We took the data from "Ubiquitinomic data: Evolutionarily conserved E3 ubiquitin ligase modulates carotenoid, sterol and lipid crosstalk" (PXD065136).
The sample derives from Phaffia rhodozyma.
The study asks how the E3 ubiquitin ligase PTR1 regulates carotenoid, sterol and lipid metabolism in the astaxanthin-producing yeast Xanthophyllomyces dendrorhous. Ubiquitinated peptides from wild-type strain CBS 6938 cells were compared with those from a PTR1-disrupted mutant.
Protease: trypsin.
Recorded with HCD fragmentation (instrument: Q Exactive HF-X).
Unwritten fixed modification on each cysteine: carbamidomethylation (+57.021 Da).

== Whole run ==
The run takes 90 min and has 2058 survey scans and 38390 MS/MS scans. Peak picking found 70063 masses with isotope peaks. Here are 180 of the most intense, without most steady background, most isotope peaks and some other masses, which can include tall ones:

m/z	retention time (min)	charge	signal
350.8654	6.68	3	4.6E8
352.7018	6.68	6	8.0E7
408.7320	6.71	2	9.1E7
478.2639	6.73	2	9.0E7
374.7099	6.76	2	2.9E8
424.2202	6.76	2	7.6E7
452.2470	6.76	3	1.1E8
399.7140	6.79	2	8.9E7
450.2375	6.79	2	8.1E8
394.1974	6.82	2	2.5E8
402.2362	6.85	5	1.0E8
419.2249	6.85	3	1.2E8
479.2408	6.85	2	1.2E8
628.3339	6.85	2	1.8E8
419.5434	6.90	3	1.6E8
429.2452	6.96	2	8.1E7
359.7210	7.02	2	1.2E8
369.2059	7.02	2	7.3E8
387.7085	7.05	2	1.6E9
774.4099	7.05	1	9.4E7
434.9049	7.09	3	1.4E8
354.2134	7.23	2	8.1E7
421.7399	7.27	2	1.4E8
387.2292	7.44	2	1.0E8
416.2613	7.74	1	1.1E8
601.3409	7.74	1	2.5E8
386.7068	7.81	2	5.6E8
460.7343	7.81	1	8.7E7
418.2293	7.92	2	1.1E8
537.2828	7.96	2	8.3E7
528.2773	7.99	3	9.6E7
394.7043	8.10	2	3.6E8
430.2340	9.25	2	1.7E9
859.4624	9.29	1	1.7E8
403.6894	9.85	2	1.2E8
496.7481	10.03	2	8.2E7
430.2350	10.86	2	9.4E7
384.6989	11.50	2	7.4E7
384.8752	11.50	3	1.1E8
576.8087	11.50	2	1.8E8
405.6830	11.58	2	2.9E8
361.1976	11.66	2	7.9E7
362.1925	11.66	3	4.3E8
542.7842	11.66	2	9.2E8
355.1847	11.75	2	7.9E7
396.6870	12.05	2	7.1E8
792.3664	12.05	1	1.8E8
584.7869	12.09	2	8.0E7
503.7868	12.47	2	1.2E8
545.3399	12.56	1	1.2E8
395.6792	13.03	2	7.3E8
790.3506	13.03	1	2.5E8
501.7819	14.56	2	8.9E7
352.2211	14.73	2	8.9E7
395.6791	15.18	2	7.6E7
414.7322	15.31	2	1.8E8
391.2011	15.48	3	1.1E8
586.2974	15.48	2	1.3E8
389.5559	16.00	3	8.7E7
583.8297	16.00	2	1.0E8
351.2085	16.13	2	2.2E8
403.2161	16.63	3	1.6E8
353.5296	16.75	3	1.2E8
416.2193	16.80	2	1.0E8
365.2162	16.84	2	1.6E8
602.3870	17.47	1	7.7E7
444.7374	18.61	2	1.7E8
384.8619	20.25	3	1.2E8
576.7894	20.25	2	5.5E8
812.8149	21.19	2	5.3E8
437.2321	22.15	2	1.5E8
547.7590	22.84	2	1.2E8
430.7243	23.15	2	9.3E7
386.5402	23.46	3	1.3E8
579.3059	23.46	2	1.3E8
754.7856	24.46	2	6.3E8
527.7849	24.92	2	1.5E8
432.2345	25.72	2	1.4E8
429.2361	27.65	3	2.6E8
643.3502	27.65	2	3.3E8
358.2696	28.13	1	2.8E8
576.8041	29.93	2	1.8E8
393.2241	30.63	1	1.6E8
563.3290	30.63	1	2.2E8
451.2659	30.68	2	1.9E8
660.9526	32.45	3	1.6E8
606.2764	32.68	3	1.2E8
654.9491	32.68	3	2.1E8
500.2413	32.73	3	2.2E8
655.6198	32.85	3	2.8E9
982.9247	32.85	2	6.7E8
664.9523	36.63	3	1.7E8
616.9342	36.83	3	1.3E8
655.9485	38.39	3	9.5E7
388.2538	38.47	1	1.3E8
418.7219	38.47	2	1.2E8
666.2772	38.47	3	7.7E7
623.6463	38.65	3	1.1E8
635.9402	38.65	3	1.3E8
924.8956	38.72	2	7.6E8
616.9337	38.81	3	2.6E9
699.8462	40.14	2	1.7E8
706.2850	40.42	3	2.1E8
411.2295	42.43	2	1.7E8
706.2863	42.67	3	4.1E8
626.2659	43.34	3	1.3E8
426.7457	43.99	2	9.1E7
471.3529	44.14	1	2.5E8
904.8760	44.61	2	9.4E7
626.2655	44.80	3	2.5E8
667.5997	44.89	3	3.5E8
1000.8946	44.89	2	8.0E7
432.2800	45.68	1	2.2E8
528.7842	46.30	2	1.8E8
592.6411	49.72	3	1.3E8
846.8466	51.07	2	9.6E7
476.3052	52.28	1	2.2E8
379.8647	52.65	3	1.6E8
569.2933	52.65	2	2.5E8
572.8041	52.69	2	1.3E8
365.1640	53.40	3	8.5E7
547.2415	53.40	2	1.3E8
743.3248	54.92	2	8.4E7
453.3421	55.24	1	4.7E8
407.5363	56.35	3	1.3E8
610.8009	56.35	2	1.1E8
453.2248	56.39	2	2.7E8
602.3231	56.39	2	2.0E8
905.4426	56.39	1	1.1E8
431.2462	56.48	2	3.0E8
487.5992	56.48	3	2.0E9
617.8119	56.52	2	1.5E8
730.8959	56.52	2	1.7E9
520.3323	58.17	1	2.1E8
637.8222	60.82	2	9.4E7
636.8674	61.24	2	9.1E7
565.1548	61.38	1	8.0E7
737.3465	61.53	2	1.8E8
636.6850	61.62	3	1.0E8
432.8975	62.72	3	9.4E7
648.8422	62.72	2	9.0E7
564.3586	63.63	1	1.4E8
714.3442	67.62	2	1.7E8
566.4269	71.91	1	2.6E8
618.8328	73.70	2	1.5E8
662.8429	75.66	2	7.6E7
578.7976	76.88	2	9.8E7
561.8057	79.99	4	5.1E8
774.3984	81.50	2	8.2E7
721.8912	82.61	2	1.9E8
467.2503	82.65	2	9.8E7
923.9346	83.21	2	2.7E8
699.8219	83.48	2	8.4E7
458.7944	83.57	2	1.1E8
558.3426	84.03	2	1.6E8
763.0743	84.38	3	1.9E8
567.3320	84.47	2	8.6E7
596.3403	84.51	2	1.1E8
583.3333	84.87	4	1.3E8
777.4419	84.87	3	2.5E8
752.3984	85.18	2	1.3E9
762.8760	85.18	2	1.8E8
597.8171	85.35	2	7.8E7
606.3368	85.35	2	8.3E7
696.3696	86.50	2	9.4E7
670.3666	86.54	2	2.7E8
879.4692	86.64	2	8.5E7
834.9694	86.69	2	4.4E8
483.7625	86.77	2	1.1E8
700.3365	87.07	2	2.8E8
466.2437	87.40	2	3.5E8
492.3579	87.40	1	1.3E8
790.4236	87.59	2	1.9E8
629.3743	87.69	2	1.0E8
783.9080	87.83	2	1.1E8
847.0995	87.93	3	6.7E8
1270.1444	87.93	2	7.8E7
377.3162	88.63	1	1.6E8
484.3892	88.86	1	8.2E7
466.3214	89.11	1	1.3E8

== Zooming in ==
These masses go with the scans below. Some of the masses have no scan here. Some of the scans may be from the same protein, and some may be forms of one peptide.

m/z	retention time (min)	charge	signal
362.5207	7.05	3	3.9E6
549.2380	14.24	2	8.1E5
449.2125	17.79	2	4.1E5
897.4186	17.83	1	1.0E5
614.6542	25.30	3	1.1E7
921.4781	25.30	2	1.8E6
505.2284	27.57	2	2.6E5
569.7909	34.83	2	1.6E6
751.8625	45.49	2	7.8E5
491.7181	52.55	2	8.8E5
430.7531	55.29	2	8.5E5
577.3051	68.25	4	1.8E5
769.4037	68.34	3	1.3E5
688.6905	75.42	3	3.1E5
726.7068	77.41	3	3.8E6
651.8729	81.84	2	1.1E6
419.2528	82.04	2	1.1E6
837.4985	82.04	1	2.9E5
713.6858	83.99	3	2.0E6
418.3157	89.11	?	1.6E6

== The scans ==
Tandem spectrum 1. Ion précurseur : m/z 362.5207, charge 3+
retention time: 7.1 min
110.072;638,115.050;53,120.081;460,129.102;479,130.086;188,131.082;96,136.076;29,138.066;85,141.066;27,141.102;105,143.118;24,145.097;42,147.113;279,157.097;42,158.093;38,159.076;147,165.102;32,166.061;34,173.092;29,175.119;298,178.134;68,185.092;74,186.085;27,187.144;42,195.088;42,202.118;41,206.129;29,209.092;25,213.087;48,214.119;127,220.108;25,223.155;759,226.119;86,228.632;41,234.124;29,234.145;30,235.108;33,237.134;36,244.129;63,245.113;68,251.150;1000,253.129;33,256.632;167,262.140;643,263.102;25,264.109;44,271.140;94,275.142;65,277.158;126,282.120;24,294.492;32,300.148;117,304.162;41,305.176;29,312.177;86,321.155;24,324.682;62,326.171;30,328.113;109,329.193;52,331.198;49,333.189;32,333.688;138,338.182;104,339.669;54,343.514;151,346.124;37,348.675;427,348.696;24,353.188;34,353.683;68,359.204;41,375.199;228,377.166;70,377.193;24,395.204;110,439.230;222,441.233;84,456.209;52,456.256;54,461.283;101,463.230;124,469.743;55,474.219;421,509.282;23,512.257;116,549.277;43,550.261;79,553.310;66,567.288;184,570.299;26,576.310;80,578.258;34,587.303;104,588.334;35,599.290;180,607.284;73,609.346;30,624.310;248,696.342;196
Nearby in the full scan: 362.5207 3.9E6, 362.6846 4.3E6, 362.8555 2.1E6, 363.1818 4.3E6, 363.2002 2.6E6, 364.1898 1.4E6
Assignments: 110.072 imm H | 120.081 imm F | 158.093 y1-NH3 | 175.119 y1 | 256.632 y4(2+) | 300.148 y5(2+) | 304.162 y2 | 339.669 y6-H2O(2+) | 348.675 y6(2+) | 375.199 y3 | 469.743 y7(2+) | 512.257 y4 | 599.290 y5 | 696.342 y6
Peptide call: FK[GG]PSHAER - 99%
Source protein: Uncharacterized protein (A0A0F7SKS7, Phaffia rhodozyma)

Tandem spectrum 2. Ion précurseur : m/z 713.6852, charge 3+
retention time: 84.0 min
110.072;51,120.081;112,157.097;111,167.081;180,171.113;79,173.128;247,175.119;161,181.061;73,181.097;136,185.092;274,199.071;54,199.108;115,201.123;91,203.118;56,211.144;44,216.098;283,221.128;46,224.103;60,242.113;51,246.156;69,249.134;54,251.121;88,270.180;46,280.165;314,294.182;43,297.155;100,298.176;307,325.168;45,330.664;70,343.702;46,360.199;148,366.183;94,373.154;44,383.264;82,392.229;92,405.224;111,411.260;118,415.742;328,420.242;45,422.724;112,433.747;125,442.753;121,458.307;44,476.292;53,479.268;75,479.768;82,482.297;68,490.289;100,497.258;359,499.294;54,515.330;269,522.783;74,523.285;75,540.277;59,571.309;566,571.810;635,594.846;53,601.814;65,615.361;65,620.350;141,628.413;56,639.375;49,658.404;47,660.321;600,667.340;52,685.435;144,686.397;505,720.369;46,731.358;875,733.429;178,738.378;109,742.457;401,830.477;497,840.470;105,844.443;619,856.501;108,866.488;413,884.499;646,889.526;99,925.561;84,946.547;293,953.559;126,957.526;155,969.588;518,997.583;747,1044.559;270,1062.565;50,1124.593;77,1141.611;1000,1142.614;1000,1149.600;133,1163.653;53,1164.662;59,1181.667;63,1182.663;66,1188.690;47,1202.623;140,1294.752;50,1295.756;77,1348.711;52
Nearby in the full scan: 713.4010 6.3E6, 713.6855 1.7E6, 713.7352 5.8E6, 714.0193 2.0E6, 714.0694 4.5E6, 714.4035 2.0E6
Assignments: 120.081 imm F | 175.119 y1 | 199.071 b2-NH3 | 216.098 b2 | 458.307 y4 | 515.330 y5 | 594.846 y11(2+) | 628.413 y6 | 685.435 y7 | 742.457 y8 | 889.526 y9 | 946.547 y10 | 1188.690 y11 | 1348.711 y12
Peptide call: SQEGNQFCK[GG]GFGGIGGLLR - 90%
Source protein: Peptide chain release factor erf arf subunit 1 (A0A0F7SI47, Phaffia rhodozyma)
Further peaks fit a co-eluting peptide: SIPTPAQTAAPSGMPPFTQLK (3+, m/z 714.04): 201.123 b2 | 298.176 b3 | 733.429 y6 | 830.477 y7 | 1202.623 y11

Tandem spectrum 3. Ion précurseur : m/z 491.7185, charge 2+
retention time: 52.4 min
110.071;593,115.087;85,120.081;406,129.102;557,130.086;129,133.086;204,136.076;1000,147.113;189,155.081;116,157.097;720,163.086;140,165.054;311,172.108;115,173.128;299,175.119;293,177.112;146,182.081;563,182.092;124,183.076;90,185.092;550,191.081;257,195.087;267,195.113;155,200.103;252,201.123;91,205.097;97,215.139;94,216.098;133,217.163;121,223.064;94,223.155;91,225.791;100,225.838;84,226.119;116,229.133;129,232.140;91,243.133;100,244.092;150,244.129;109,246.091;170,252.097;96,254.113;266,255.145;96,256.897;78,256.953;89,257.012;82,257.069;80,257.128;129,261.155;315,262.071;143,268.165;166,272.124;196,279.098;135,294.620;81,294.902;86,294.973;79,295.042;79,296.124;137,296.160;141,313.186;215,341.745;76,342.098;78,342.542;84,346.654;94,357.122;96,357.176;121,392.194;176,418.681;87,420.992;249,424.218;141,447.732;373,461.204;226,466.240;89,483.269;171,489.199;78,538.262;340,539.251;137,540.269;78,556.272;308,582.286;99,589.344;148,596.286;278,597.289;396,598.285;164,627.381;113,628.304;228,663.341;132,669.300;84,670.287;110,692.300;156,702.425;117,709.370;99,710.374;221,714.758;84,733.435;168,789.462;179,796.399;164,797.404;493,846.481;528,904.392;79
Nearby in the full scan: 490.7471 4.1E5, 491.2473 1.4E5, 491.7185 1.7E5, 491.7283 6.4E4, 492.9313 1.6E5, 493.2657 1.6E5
Assignments: none
Peptide call: unknown
Seems to contain ions of: SPSIGFMNK (2+, m/z 490.75): 147.113 y1 | 185.092 b2 | 261.155 y2 | 272.124 b3 | 392.194 y3 | 596.286 y5 | 709.370 y6 | 796.399 y7

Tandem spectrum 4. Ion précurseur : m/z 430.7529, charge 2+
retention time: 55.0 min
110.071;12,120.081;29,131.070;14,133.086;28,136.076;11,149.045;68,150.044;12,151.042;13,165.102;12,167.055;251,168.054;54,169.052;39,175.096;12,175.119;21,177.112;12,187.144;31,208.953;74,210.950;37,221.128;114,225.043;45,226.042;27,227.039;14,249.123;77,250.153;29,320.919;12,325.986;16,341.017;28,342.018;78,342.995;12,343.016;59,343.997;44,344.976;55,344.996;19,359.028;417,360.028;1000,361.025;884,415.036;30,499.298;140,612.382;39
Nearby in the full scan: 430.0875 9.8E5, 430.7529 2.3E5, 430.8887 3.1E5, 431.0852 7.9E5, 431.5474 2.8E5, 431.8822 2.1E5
Assignments: 120.081 imm F | 175.119 y1 | 221.128 a2 | 249.123 b2 | 250.153 y5(2+) | 499.298 y5 | 612.382 y6
Peptide call: TFLPGVAR - 90%
Source protein: FOG: RCC1 domain (A0A0F7SG01, Phaffia rhodozyma)

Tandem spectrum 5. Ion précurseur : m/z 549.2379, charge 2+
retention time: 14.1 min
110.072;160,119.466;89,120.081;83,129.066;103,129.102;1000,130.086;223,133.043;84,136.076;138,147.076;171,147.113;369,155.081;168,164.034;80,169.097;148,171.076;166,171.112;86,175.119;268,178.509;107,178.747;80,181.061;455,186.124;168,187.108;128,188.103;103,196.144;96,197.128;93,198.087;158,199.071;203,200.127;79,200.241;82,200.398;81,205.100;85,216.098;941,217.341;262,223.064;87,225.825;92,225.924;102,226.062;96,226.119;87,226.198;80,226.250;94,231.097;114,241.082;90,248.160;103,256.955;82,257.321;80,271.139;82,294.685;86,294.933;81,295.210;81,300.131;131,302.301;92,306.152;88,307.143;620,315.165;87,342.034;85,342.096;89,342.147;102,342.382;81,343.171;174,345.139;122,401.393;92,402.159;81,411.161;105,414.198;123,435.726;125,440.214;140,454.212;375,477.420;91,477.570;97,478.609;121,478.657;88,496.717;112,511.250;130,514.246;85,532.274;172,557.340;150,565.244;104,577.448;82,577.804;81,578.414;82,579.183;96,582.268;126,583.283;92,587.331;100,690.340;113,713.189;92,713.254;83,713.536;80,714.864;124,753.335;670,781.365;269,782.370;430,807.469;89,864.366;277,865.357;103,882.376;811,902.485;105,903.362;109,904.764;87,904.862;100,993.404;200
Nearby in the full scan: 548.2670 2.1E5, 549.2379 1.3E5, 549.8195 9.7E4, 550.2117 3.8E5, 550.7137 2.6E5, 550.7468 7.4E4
Relative to scan 2, the neutral mass is about 1041.57 Da lighter. The peaks in common include scan 2's b2. Moved by the same mass: that scan's y11 to 147.113 (y1 here), y12 to 307.143 (y2 here).
Assignments: 120.081 imm F | 129.102 y1-H2O | 130.086 y1-NH3 | 133.043 imm C(cam) | 147.113 y1 | 188.103 a2 | 198.087 b2-H2O | 199.071 b2-NH3 | 216.098 b2 | 300.131 internal GNQ | 307.143 y2 | 345.139 b3 | 402.159 b4 | 454.212 y3 | 496.717 y8-H2O(2+) | 565.244 y4-NH3 | 582.268 y4 | 753.335 y6 | 864.366 y7-H2O | 865.357 y7-NH3 | 882.376 y7 | 993.404 y8-NH3
Peptide call: SQEGNQFCK - 99%
Source protein: Peptide chain release factor erf arf subunit 1 (A0A0F7SI47, Phaffia rhodozyma)

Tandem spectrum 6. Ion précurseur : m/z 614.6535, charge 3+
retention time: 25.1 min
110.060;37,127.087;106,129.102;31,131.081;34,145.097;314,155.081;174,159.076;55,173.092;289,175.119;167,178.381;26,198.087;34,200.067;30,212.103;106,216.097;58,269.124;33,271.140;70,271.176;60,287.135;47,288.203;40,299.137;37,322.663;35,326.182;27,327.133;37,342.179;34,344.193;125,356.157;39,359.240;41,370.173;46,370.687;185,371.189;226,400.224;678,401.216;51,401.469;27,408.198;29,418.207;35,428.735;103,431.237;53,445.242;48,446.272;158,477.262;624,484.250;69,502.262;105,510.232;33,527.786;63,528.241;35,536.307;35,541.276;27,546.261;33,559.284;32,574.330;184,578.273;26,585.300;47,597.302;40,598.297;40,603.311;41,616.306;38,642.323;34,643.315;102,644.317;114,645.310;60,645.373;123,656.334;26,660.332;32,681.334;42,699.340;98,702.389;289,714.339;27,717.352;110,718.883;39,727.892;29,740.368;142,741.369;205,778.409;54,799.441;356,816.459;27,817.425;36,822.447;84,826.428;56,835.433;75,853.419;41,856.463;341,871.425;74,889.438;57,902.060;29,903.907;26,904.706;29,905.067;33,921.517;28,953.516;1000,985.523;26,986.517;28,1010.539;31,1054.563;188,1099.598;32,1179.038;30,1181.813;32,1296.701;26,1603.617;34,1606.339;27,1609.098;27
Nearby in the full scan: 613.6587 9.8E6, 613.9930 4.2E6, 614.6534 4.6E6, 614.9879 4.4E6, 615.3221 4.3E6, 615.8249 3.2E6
Assignments: 131.081 internal TG-CO | 145.097 a2 | 155.081 b2-H2O | 159.076 internal TG | 173.092 b2 | 175.119 y1 | 198.087 internal QS-H2O | 212.103 b3-H2O | 216.097 internal QS | 269.124 b4-H2O | 271.176 y2-NH3 | 287.135 b4 | 288.203 y2 | 326.182 internal TK[GG]-H2O | 344.193 internal TK[GG] | 359.240 y3 | 370.173 b5-H2O | 400.224 y8(2+) | 401.216 internal GTK[GG] | 428.735 y9(2+) | 445.242 internal TK[GG]T | 446.272 y4 | 477.262 y10(2+) | 502.262 internal TGTK[GG] | 527.786 y11(2+) | 528.241 b7-H2O | 574.330 y5 | 645.373 y6 | 702.389 y7 | 718.883 y14-H2O(2+) | 727.892 y14(2+) | 778.409 y15(2+) | 799.441 y8 | 826.428 y17-H2O(2+) | 835.433 y17(2+) | 856.463 y9 | 871.425 b9-H2O | 889.438 b9 | 953.516 y10 | 1054.563 y11 | 1296.701 y12
Peptide call: ATGGTGTK[GG]TPGPGAQSALR - 99%
Source protein: 40s ribosomal protein s14 (A0A0F7SJD1, Phaffia rhodozyma)

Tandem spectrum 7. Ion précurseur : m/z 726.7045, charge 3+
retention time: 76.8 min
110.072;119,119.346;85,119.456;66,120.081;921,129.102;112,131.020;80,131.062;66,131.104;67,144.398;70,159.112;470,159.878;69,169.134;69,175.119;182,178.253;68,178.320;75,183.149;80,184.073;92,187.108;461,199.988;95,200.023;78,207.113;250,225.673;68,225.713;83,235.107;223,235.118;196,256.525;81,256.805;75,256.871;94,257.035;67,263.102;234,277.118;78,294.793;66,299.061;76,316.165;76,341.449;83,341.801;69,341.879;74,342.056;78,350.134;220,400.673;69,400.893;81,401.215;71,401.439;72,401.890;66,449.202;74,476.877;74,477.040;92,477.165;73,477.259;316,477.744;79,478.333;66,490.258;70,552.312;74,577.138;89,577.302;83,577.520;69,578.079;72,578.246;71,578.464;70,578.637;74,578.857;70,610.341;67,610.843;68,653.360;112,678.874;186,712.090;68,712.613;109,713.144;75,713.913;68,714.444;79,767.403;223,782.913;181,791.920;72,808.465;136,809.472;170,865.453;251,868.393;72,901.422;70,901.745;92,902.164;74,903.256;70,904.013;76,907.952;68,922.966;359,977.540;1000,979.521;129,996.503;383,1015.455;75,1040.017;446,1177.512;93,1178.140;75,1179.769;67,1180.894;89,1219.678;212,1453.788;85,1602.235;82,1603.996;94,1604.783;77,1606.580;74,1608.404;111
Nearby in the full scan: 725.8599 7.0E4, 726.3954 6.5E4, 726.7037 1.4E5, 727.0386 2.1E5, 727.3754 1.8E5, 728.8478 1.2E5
Assignments: 110.072 imm H | 120.081 imm F | 159.112 a2 | 175.119 y1 | 187.108 b2 | 207.113 internal SF-CO | 235.107 internal SF | 235.118 internal PH | 263.102 internal FD | 277.118 internal FE | 316.165 b3-H2O | 350.134 internal SFD | 449.202 b4 | 477.259 internal PHK[GG] | 552.312 y4 | 610.341 y9(2+) | 610.843 y9(2+) 13C | 653.360 y5 | 678.874 y10(2+) | 767.403 y6 | 782.913 y12-H2O(2+) | 791.920 y12(2+) | 865.453 y13(2+) | 922.966 y14(2+) | 977.540 y8 | 996.503 y15(2+) | 1040.017 y16(2+) | 1219.678 y9 | 1453.788 y11
Peptide call: VSFDFEPHK[GG]PINTTLYR - 99%
Source protein: Peptide chain release factor erf arf subunit 1 (A0A0F7SI47, Phaffia rhodozyma)

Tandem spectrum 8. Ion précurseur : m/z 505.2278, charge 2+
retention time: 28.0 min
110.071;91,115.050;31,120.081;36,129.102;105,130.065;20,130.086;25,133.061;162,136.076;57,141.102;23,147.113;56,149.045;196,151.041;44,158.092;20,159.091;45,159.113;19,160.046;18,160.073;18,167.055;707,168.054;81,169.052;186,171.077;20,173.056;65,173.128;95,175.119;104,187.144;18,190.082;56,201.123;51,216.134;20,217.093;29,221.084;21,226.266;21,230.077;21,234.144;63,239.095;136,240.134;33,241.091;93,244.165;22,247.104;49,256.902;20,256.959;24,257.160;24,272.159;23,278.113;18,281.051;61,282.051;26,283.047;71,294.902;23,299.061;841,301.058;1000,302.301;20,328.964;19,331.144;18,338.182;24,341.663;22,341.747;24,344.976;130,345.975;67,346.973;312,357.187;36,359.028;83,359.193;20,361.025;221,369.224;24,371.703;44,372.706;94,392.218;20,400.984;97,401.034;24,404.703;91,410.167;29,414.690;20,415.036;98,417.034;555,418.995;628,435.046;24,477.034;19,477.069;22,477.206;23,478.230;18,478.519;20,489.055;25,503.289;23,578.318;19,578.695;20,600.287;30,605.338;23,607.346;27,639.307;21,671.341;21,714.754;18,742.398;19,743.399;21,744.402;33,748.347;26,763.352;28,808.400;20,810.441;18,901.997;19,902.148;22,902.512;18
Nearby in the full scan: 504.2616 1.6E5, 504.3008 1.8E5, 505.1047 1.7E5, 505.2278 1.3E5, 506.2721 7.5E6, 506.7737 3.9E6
Assignments: 115.050 b2 | 133.061 y1 | 136.076 imm Y | 159.091 imm W | 173.056 y2-NH3 | 190.082 y2 | 230.077 y3-NH3 | 247.104 y3 | 357.187 b3 | 410.167 y4 | 600.287 b5 | 763.352 b6
Peptide call: GGK[GG]GWYGGN - 90%
Source protein: Chitin synthase export chaperone (A0A0F7SHK1, Phaffia rhodozyma)

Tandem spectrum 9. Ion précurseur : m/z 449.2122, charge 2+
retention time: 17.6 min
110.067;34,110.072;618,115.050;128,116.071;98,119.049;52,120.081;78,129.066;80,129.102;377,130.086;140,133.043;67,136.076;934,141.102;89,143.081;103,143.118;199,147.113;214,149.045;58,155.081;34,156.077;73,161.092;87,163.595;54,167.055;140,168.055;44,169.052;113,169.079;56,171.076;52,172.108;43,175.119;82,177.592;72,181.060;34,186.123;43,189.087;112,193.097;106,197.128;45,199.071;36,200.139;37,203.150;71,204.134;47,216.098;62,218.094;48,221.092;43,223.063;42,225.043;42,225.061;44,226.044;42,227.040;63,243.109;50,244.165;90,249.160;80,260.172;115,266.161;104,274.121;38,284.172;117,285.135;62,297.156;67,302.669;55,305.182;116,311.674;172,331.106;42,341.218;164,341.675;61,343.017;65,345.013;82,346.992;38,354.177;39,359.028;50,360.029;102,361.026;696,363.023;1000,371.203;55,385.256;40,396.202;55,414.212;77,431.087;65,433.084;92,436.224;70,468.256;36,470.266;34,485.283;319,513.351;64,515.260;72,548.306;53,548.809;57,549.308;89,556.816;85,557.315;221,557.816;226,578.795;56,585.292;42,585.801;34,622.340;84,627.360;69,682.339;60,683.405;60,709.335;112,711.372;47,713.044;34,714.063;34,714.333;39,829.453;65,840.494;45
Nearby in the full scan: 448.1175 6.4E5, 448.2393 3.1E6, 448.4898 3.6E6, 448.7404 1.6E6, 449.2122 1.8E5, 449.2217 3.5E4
Assignments: 129.102 y1-H2O | 130.086 y1-NH3 | 133.043 imm C(cam) | 147.113 y1 | 161.092 a2 | 171.076 b2-H2O | 186.123 y2-H2O | 189.087 b2 | 204.134 y2 | 305.182 y3 | 331.106 b3-H2O | 436.224 y4 | 549.308 y5 | 709.335 y6
Peptide call: STCIMTGK - 90%
Source protein: Mitochondrial 40s ribosomal protein mrp2 (A0A0F7SQW4, Phaffia rhodozyma)

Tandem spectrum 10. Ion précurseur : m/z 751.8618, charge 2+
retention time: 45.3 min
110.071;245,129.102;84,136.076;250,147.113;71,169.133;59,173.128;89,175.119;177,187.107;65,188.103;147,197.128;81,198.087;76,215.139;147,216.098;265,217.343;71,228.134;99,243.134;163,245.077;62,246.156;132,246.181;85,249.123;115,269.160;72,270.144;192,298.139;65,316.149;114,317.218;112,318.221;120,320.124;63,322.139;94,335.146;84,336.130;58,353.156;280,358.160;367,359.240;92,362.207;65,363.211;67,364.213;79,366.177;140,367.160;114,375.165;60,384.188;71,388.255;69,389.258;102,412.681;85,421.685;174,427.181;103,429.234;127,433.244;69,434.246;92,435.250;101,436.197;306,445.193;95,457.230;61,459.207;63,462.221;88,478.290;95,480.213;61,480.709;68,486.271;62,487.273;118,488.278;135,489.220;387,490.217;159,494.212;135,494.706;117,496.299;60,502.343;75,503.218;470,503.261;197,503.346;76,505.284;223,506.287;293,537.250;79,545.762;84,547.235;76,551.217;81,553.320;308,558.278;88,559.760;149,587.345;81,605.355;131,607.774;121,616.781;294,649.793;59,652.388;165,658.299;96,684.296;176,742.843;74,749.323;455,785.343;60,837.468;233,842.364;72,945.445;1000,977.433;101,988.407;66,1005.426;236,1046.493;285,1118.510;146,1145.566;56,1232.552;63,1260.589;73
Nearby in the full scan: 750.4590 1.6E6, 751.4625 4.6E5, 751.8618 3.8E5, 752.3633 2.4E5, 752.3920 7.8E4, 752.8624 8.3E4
Assignments: 175.119 y1 | 215.139 a2 | 243.134 b2 | 298.139 internal DVT-H2O | 316.149 internal DVT | 358.160 b3 | 375.165 y6(2+) | 429.234 a4 | 436.197 y3 | 445.193 internal EDVT | 457.230 b4 | 558.278 b5 | 749.323 y6 | 945.445 y8 | 1046.493 y9 | 1145.566 y10 | 1260.589 y11
Peptide call: IEDVTPVPTDCTR - 99%
Source protein: 40s ribosomal protein s14 (A0A0F7SJD1, Phaffia rhodozyma)

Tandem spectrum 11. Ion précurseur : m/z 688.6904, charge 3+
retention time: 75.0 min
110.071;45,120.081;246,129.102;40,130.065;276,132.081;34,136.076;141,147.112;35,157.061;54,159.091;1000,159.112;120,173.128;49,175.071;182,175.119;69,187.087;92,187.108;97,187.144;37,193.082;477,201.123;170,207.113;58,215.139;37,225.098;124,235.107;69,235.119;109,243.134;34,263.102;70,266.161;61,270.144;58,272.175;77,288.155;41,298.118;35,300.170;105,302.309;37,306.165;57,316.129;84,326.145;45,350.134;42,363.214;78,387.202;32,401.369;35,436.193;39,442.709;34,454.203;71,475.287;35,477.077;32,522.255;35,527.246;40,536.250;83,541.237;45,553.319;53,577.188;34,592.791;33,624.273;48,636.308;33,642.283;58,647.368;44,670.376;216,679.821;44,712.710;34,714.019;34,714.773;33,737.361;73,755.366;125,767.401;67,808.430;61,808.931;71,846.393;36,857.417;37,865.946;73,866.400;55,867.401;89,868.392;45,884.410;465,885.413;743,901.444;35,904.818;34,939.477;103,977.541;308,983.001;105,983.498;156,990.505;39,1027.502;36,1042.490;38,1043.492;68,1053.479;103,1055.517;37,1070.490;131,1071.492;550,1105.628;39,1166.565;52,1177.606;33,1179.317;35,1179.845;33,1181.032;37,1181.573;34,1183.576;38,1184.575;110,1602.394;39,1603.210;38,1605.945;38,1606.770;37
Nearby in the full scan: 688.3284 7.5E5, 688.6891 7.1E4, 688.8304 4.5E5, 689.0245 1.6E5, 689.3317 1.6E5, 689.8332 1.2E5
Compared with scan 7, this peptide measures about 114.04 Da lighter. Recurring here: scan 7's b2, y1, y6 and y8. Shifted by that mass, divided by the ion's charge: scan 7's y9 to 1105.628, y9(2+) to 553.319, y13(2+) to 808.430, y14(2+) to 865.946, y15(2+) to 939.477.
Assignments: 110.071 imm H | 120.081 imm F | 136.076 imm Y | 159.112 a2 | 175.119 y1 | 187.108 b2 | 350.134 internal SFD | 363.214 internal PHK | 553.319 y9(2+) | 592.791 b10(2+) | 670.376 y11(2+) | 767.401 y6 | 808.430 y13(2+) | 808.931 y13(2+) 13C | 865.946 y14(2+) | 939.477 y15(2+) | 977.541 y8 | 983.001 y16(2+) | 983.498 y16(2+) 13C | 1070.490 b9-NH3 | 1105.628 y9 | 1166.565 b10-H2O | 1184.575 b10
Peptide call: VSFDFEPHKPINTTLYR - 99%
Source protein: Peptide chain release factor erf arf subunit 1 (A0A0F7SI47, Phaffia rhodozyma)

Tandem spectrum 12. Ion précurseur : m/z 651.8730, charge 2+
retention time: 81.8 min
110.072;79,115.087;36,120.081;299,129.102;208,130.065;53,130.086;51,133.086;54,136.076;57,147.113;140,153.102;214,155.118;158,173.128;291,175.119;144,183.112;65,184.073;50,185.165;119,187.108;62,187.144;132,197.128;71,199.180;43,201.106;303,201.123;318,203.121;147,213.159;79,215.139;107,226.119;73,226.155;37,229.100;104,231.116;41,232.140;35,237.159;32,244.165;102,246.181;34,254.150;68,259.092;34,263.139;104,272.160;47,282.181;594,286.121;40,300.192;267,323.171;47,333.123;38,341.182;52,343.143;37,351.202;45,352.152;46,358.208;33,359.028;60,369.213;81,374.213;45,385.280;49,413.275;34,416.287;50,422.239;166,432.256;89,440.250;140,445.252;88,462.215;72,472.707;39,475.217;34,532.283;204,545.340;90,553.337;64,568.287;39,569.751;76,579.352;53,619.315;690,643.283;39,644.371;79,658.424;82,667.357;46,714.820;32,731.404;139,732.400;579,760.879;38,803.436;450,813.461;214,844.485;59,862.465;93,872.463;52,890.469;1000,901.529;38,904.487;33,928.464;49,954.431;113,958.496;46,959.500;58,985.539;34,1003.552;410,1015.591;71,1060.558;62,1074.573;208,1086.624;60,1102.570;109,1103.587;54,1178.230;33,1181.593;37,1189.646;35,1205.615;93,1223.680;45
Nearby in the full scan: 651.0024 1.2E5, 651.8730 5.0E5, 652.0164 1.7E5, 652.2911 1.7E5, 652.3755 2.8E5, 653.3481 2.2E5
Assignments: 173.128 a2 | 175.119 y1 | 183.112 b2-H2O | 185.165 internal VL-CO | 187.108 internal SV | 201.123 b2 | 213.159 internal VL | 254.150 internal LSA-H2O | 272.160 internal LSA | 282.181 b3-H2O | 300.192 b3 | 374.213 y3 | 385.280 a4 | 413.275 b4 | 445.252 y4 | 532.283 y5 | 553.337 b6-H2O | 619.315 y6 | 732.400 y7 | 803.436 y8 | 872.463 y9-H2O | 890.469 y9 | 985.539 y10-H2O | 1003.552 y10 | 1189.646 y12
Peptide call: LSVLSAISSAQAR - 99%
Source protein: Peptide chain release factor erf arf subunit 1 (A0A0F7SI47, Phaffia rhodozyma)

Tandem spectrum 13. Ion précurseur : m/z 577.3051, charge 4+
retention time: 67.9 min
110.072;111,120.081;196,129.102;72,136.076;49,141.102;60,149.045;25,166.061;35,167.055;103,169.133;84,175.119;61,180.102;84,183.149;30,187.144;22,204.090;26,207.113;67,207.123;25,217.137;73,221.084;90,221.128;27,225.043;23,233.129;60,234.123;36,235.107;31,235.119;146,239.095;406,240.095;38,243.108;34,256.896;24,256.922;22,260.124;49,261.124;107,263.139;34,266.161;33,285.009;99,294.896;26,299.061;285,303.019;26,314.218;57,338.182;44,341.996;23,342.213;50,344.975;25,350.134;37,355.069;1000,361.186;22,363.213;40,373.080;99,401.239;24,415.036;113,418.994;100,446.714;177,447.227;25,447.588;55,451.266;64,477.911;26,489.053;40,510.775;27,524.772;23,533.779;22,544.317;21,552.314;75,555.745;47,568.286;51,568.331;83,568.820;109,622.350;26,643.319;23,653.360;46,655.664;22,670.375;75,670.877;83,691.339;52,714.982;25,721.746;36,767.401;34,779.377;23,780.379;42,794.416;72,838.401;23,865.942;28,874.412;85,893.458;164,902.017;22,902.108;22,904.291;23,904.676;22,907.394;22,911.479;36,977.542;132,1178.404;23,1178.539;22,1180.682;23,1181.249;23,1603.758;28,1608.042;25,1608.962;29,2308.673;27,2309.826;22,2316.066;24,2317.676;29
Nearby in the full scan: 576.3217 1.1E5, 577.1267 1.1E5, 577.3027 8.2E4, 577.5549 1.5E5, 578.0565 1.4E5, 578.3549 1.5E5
Against scan 7, the neutral mass is about 128.10 Da heavier. The peaks in common include that scan's y1, y4, y5, y6 and y8.
Assignments: 110.072 imm H | 120.081 imm F | 136.076 imm Y | 175.119 y1 | 314.218 a2 | 338.182 y2 | 342.213 b2 | 451.266 y3 | 544.317 y9-H2O(2+) | 552.314 y4 | 653.360 y5 | 655.664 y16(3+) | 670.375 y11(2+) | 670.877 y11(2+) 13C | 691.339 b5 | 767.401 y6 | 838.401 b6 | 865.942 y14(2+) | 977.542 y8
Peptide call: K[GG]VSFDFEPHKPINTTLYR - 99%
Source protein: Peptide chain release factor erf arf subunit 1 (A0A0F7SI47, Phaffia rhodozyma)

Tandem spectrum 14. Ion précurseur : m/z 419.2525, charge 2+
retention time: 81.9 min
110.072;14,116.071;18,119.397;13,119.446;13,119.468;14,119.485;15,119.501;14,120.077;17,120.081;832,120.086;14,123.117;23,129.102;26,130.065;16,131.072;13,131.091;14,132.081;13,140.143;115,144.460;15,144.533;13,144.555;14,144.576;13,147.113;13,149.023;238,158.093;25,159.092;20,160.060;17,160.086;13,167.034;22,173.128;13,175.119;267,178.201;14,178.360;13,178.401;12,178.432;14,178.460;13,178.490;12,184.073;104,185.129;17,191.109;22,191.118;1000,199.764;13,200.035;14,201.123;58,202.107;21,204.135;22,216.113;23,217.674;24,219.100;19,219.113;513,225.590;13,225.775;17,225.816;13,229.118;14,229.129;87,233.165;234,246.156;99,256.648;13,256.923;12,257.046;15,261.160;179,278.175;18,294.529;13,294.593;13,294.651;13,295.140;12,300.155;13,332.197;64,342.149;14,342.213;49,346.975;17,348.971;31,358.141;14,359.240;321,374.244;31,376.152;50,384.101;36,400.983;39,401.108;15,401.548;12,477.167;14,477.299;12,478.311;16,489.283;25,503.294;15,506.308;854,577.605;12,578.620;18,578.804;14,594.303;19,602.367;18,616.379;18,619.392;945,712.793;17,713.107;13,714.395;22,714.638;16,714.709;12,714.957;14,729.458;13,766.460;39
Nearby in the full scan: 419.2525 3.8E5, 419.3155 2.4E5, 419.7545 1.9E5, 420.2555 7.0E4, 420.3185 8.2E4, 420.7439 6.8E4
Assignments: 120.081 imm F | 158.093 y1-NH3 | 175.119 y1 | 185.129 internal IA | 191.118 a2 | 219.113 b2 | 229.129 y2-NH3 | 233.165 internal FL-CO | 246.156 y2 | 261.160 internal FL | 332.197 b3 | 342.213 y3-NH3 | 359.240 y3 | 374.244 internal LFI | 489.283 y4-NH3 | 506.308 y4 | 602.367 y5-NH3 | 619.392 y5 | 766.460 y6
Peptide call: AFLFIAR - 99%
Source protein: Mitochondrial 40s ribosomal protein mrp2 (A0A0F7SQW4, Phaffia rhodozyma)

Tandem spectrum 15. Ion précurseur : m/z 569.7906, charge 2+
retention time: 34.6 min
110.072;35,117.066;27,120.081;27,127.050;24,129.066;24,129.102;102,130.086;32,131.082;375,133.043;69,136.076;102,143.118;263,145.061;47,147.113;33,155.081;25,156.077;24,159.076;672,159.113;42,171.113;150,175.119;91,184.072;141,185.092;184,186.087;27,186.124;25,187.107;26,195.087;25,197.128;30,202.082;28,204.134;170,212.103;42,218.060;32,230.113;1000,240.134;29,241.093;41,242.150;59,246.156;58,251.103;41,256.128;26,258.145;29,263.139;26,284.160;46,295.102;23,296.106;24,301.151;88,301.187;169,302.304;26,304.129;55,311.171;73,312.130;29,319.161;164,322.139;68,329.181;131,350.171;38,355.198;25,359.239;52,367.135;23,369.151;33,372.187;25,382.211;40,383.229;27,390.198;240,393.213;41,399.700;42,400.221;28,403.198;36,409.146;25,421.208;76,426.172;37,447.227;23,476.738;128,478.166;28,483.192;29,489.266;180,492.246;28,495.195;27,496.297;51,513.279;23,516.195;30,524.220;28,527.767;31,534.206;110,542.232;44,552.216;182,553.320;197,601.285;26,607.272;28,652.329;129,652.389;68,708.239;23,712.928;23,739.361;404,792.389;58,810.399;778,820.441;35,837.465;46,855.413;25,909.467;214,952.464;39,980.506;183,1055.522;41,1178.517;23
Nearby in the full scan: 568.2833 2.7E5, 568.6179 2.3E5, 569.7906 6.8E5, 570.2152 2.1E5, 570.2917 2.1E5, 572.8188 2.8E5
Assignments: 129.102 y1-H2O | 130.086 y1-NH3 | 131.082 a2 | 136.076 imm Y | 143.118 internal AV-CO | 147.113 y1 | 159.076 b2 | 171.113 internal AV | 186.124 y2-H2O | 187.107 y2-NH3 | 204.134 y2 | 212.103 b3-H2O | 230.113 b3 | 240.134 internal VAS-H2O | 242.150 internal AAV | 251.103 internal SY | 258.145 internal VAS | 263.139 internal YV | 301.151 y3-H2O | 301.187 a4 | 304.129 internal ASY-H2O | 311.171 b4-H2O | 319.161 y3 | 322.139 internal ASY | 329.181 b4 | 350.171 internal SYV | 372.187 y4-H2O | 382.211 b5-H2O | 390.198 y4 | 400.221 b5 | 421.208 internal VASY | 489.266 y5 | 652.329 y6 | 739.361 y7 | 792.389 y8-H2O | 810.399 y8 | 909.467 y9 | 980.506 y10
Peptide call: SAAVASYVADGK - 99%
Source protein: Cytochrome c oxidase family protein (A0A0F7SHQ2, Phaffia rhodozyma)

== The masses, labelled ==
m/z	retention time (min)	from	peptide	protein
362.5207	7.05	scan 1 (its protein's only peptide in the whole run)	FK[GG]PSHAER	Uncharacterized protein (A0A0F7SKS7) (rests on one peptide)
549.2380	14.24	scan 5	SQEGNQFCK	Peptide chain release factor erf arf subunit 1 (A0A0F7SI47)
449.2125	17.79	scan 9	STCIMTGK	Mitochondrial 40s ribosomal protein mrp2 (A0A0F7SQW4)
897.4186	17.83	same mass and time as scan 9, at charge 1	STCIMTGK	Mitochondrial 40s ribosomal protein mrp2 (A0A0F7SQW4)
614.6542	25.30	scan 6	ATGGTGTK[GG]TPGPGAQSALR	40s ribosomal protein s14 (A0A0F7SJD1)
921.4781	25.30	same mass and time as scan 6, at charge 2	ATGGTGTK[GG]TPGPGAQSALR	40s ribosomal protein s14 (A0A0F7SJD1)
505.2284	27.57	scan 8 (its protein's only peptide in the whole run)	GGK[GG]GWYGGN	Chitin synthase export chaperone (A0A0F7SHK1) (rests on one peptide)
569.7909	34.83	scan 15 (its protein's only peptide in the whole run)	SAAVASYVADGK	Cytochrome c oxidase family protein (A0A0F7SHQ2) (rests on one peptide)
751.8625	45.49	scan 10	IEDVTPVPTDCTR	40s ribosomal protein s14 (A0A0F7SJD1)
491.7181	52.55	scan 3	unknown	-
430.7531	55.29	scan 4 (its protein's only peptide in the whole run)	TFLPGVAR	FOG: RCC1 domain (A0A0F7SG01) (rests on one peptide)
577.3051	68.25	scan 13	K[GG]VSFDFEPHKPINTTLYR	Peptide chain release factor erf arf subunit 1 (A0A0F7SI47)
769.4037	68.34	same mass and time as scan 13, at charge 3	K[GG]VSFDFEPHKPINTTLYR	Peptide chain release factor erf arf subunit 1 (A0A0F7SI47)
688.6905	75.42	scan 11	VSFDFEPHKPINTTLYR	Peptide chain release factor erf arf subunit 1 (A0A0F7SI47)
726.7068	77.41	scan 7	VSFDFEPHK[GG]PINTTLYR	Peptide chain release factor erf arf subunit 1 (A0A0F7SI47)
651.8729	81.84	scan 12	LSVLSAISSAQAR	Peptide chain release factor erf arf subunit 1 (A0A0F7SI47)
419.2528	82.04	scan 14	AFLFIAR	Mitochondrial 40s ribosomal protein mrp2 (A0A0F7SQW4)
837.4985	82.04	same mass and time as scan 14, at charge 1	AFLFIAR	Mitochondrial 40s ribosomal protein mrp2 (A0A0F7SQW4)
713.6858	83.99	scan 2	SQEGNQFCK[GG]GFGGIGGLLR	Peptide chain release factor erf arf subunit 1 (A0A0F7SI47)
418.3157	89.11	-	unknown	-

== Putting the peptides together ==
- Scans 2, 5, 7, 11, 12 and 13: 5 peptides of Peptide chain release factor erf arf subunit 1 (A0A0F7SI47, Phaffia rhodozyma). These scans cover residues 53-65, 93-110 and 380-398 of its 428 residues.
- Scans 6 and 10: 2 peptides of 40s ribosomal protein s14 (A0A0F7SJD1, Phaffia rhodozyma). These scans cover residues 109-127 and 139-151 of its 161 residues.
- Scans 9 and 14: 2 peptides of Mitochondrial 40s ribosomal protein mrp2 (A0A0F7SQW4, Phaffia rhodozyma). These scans cover residues 99-105 and 135-142 of its 174 residues.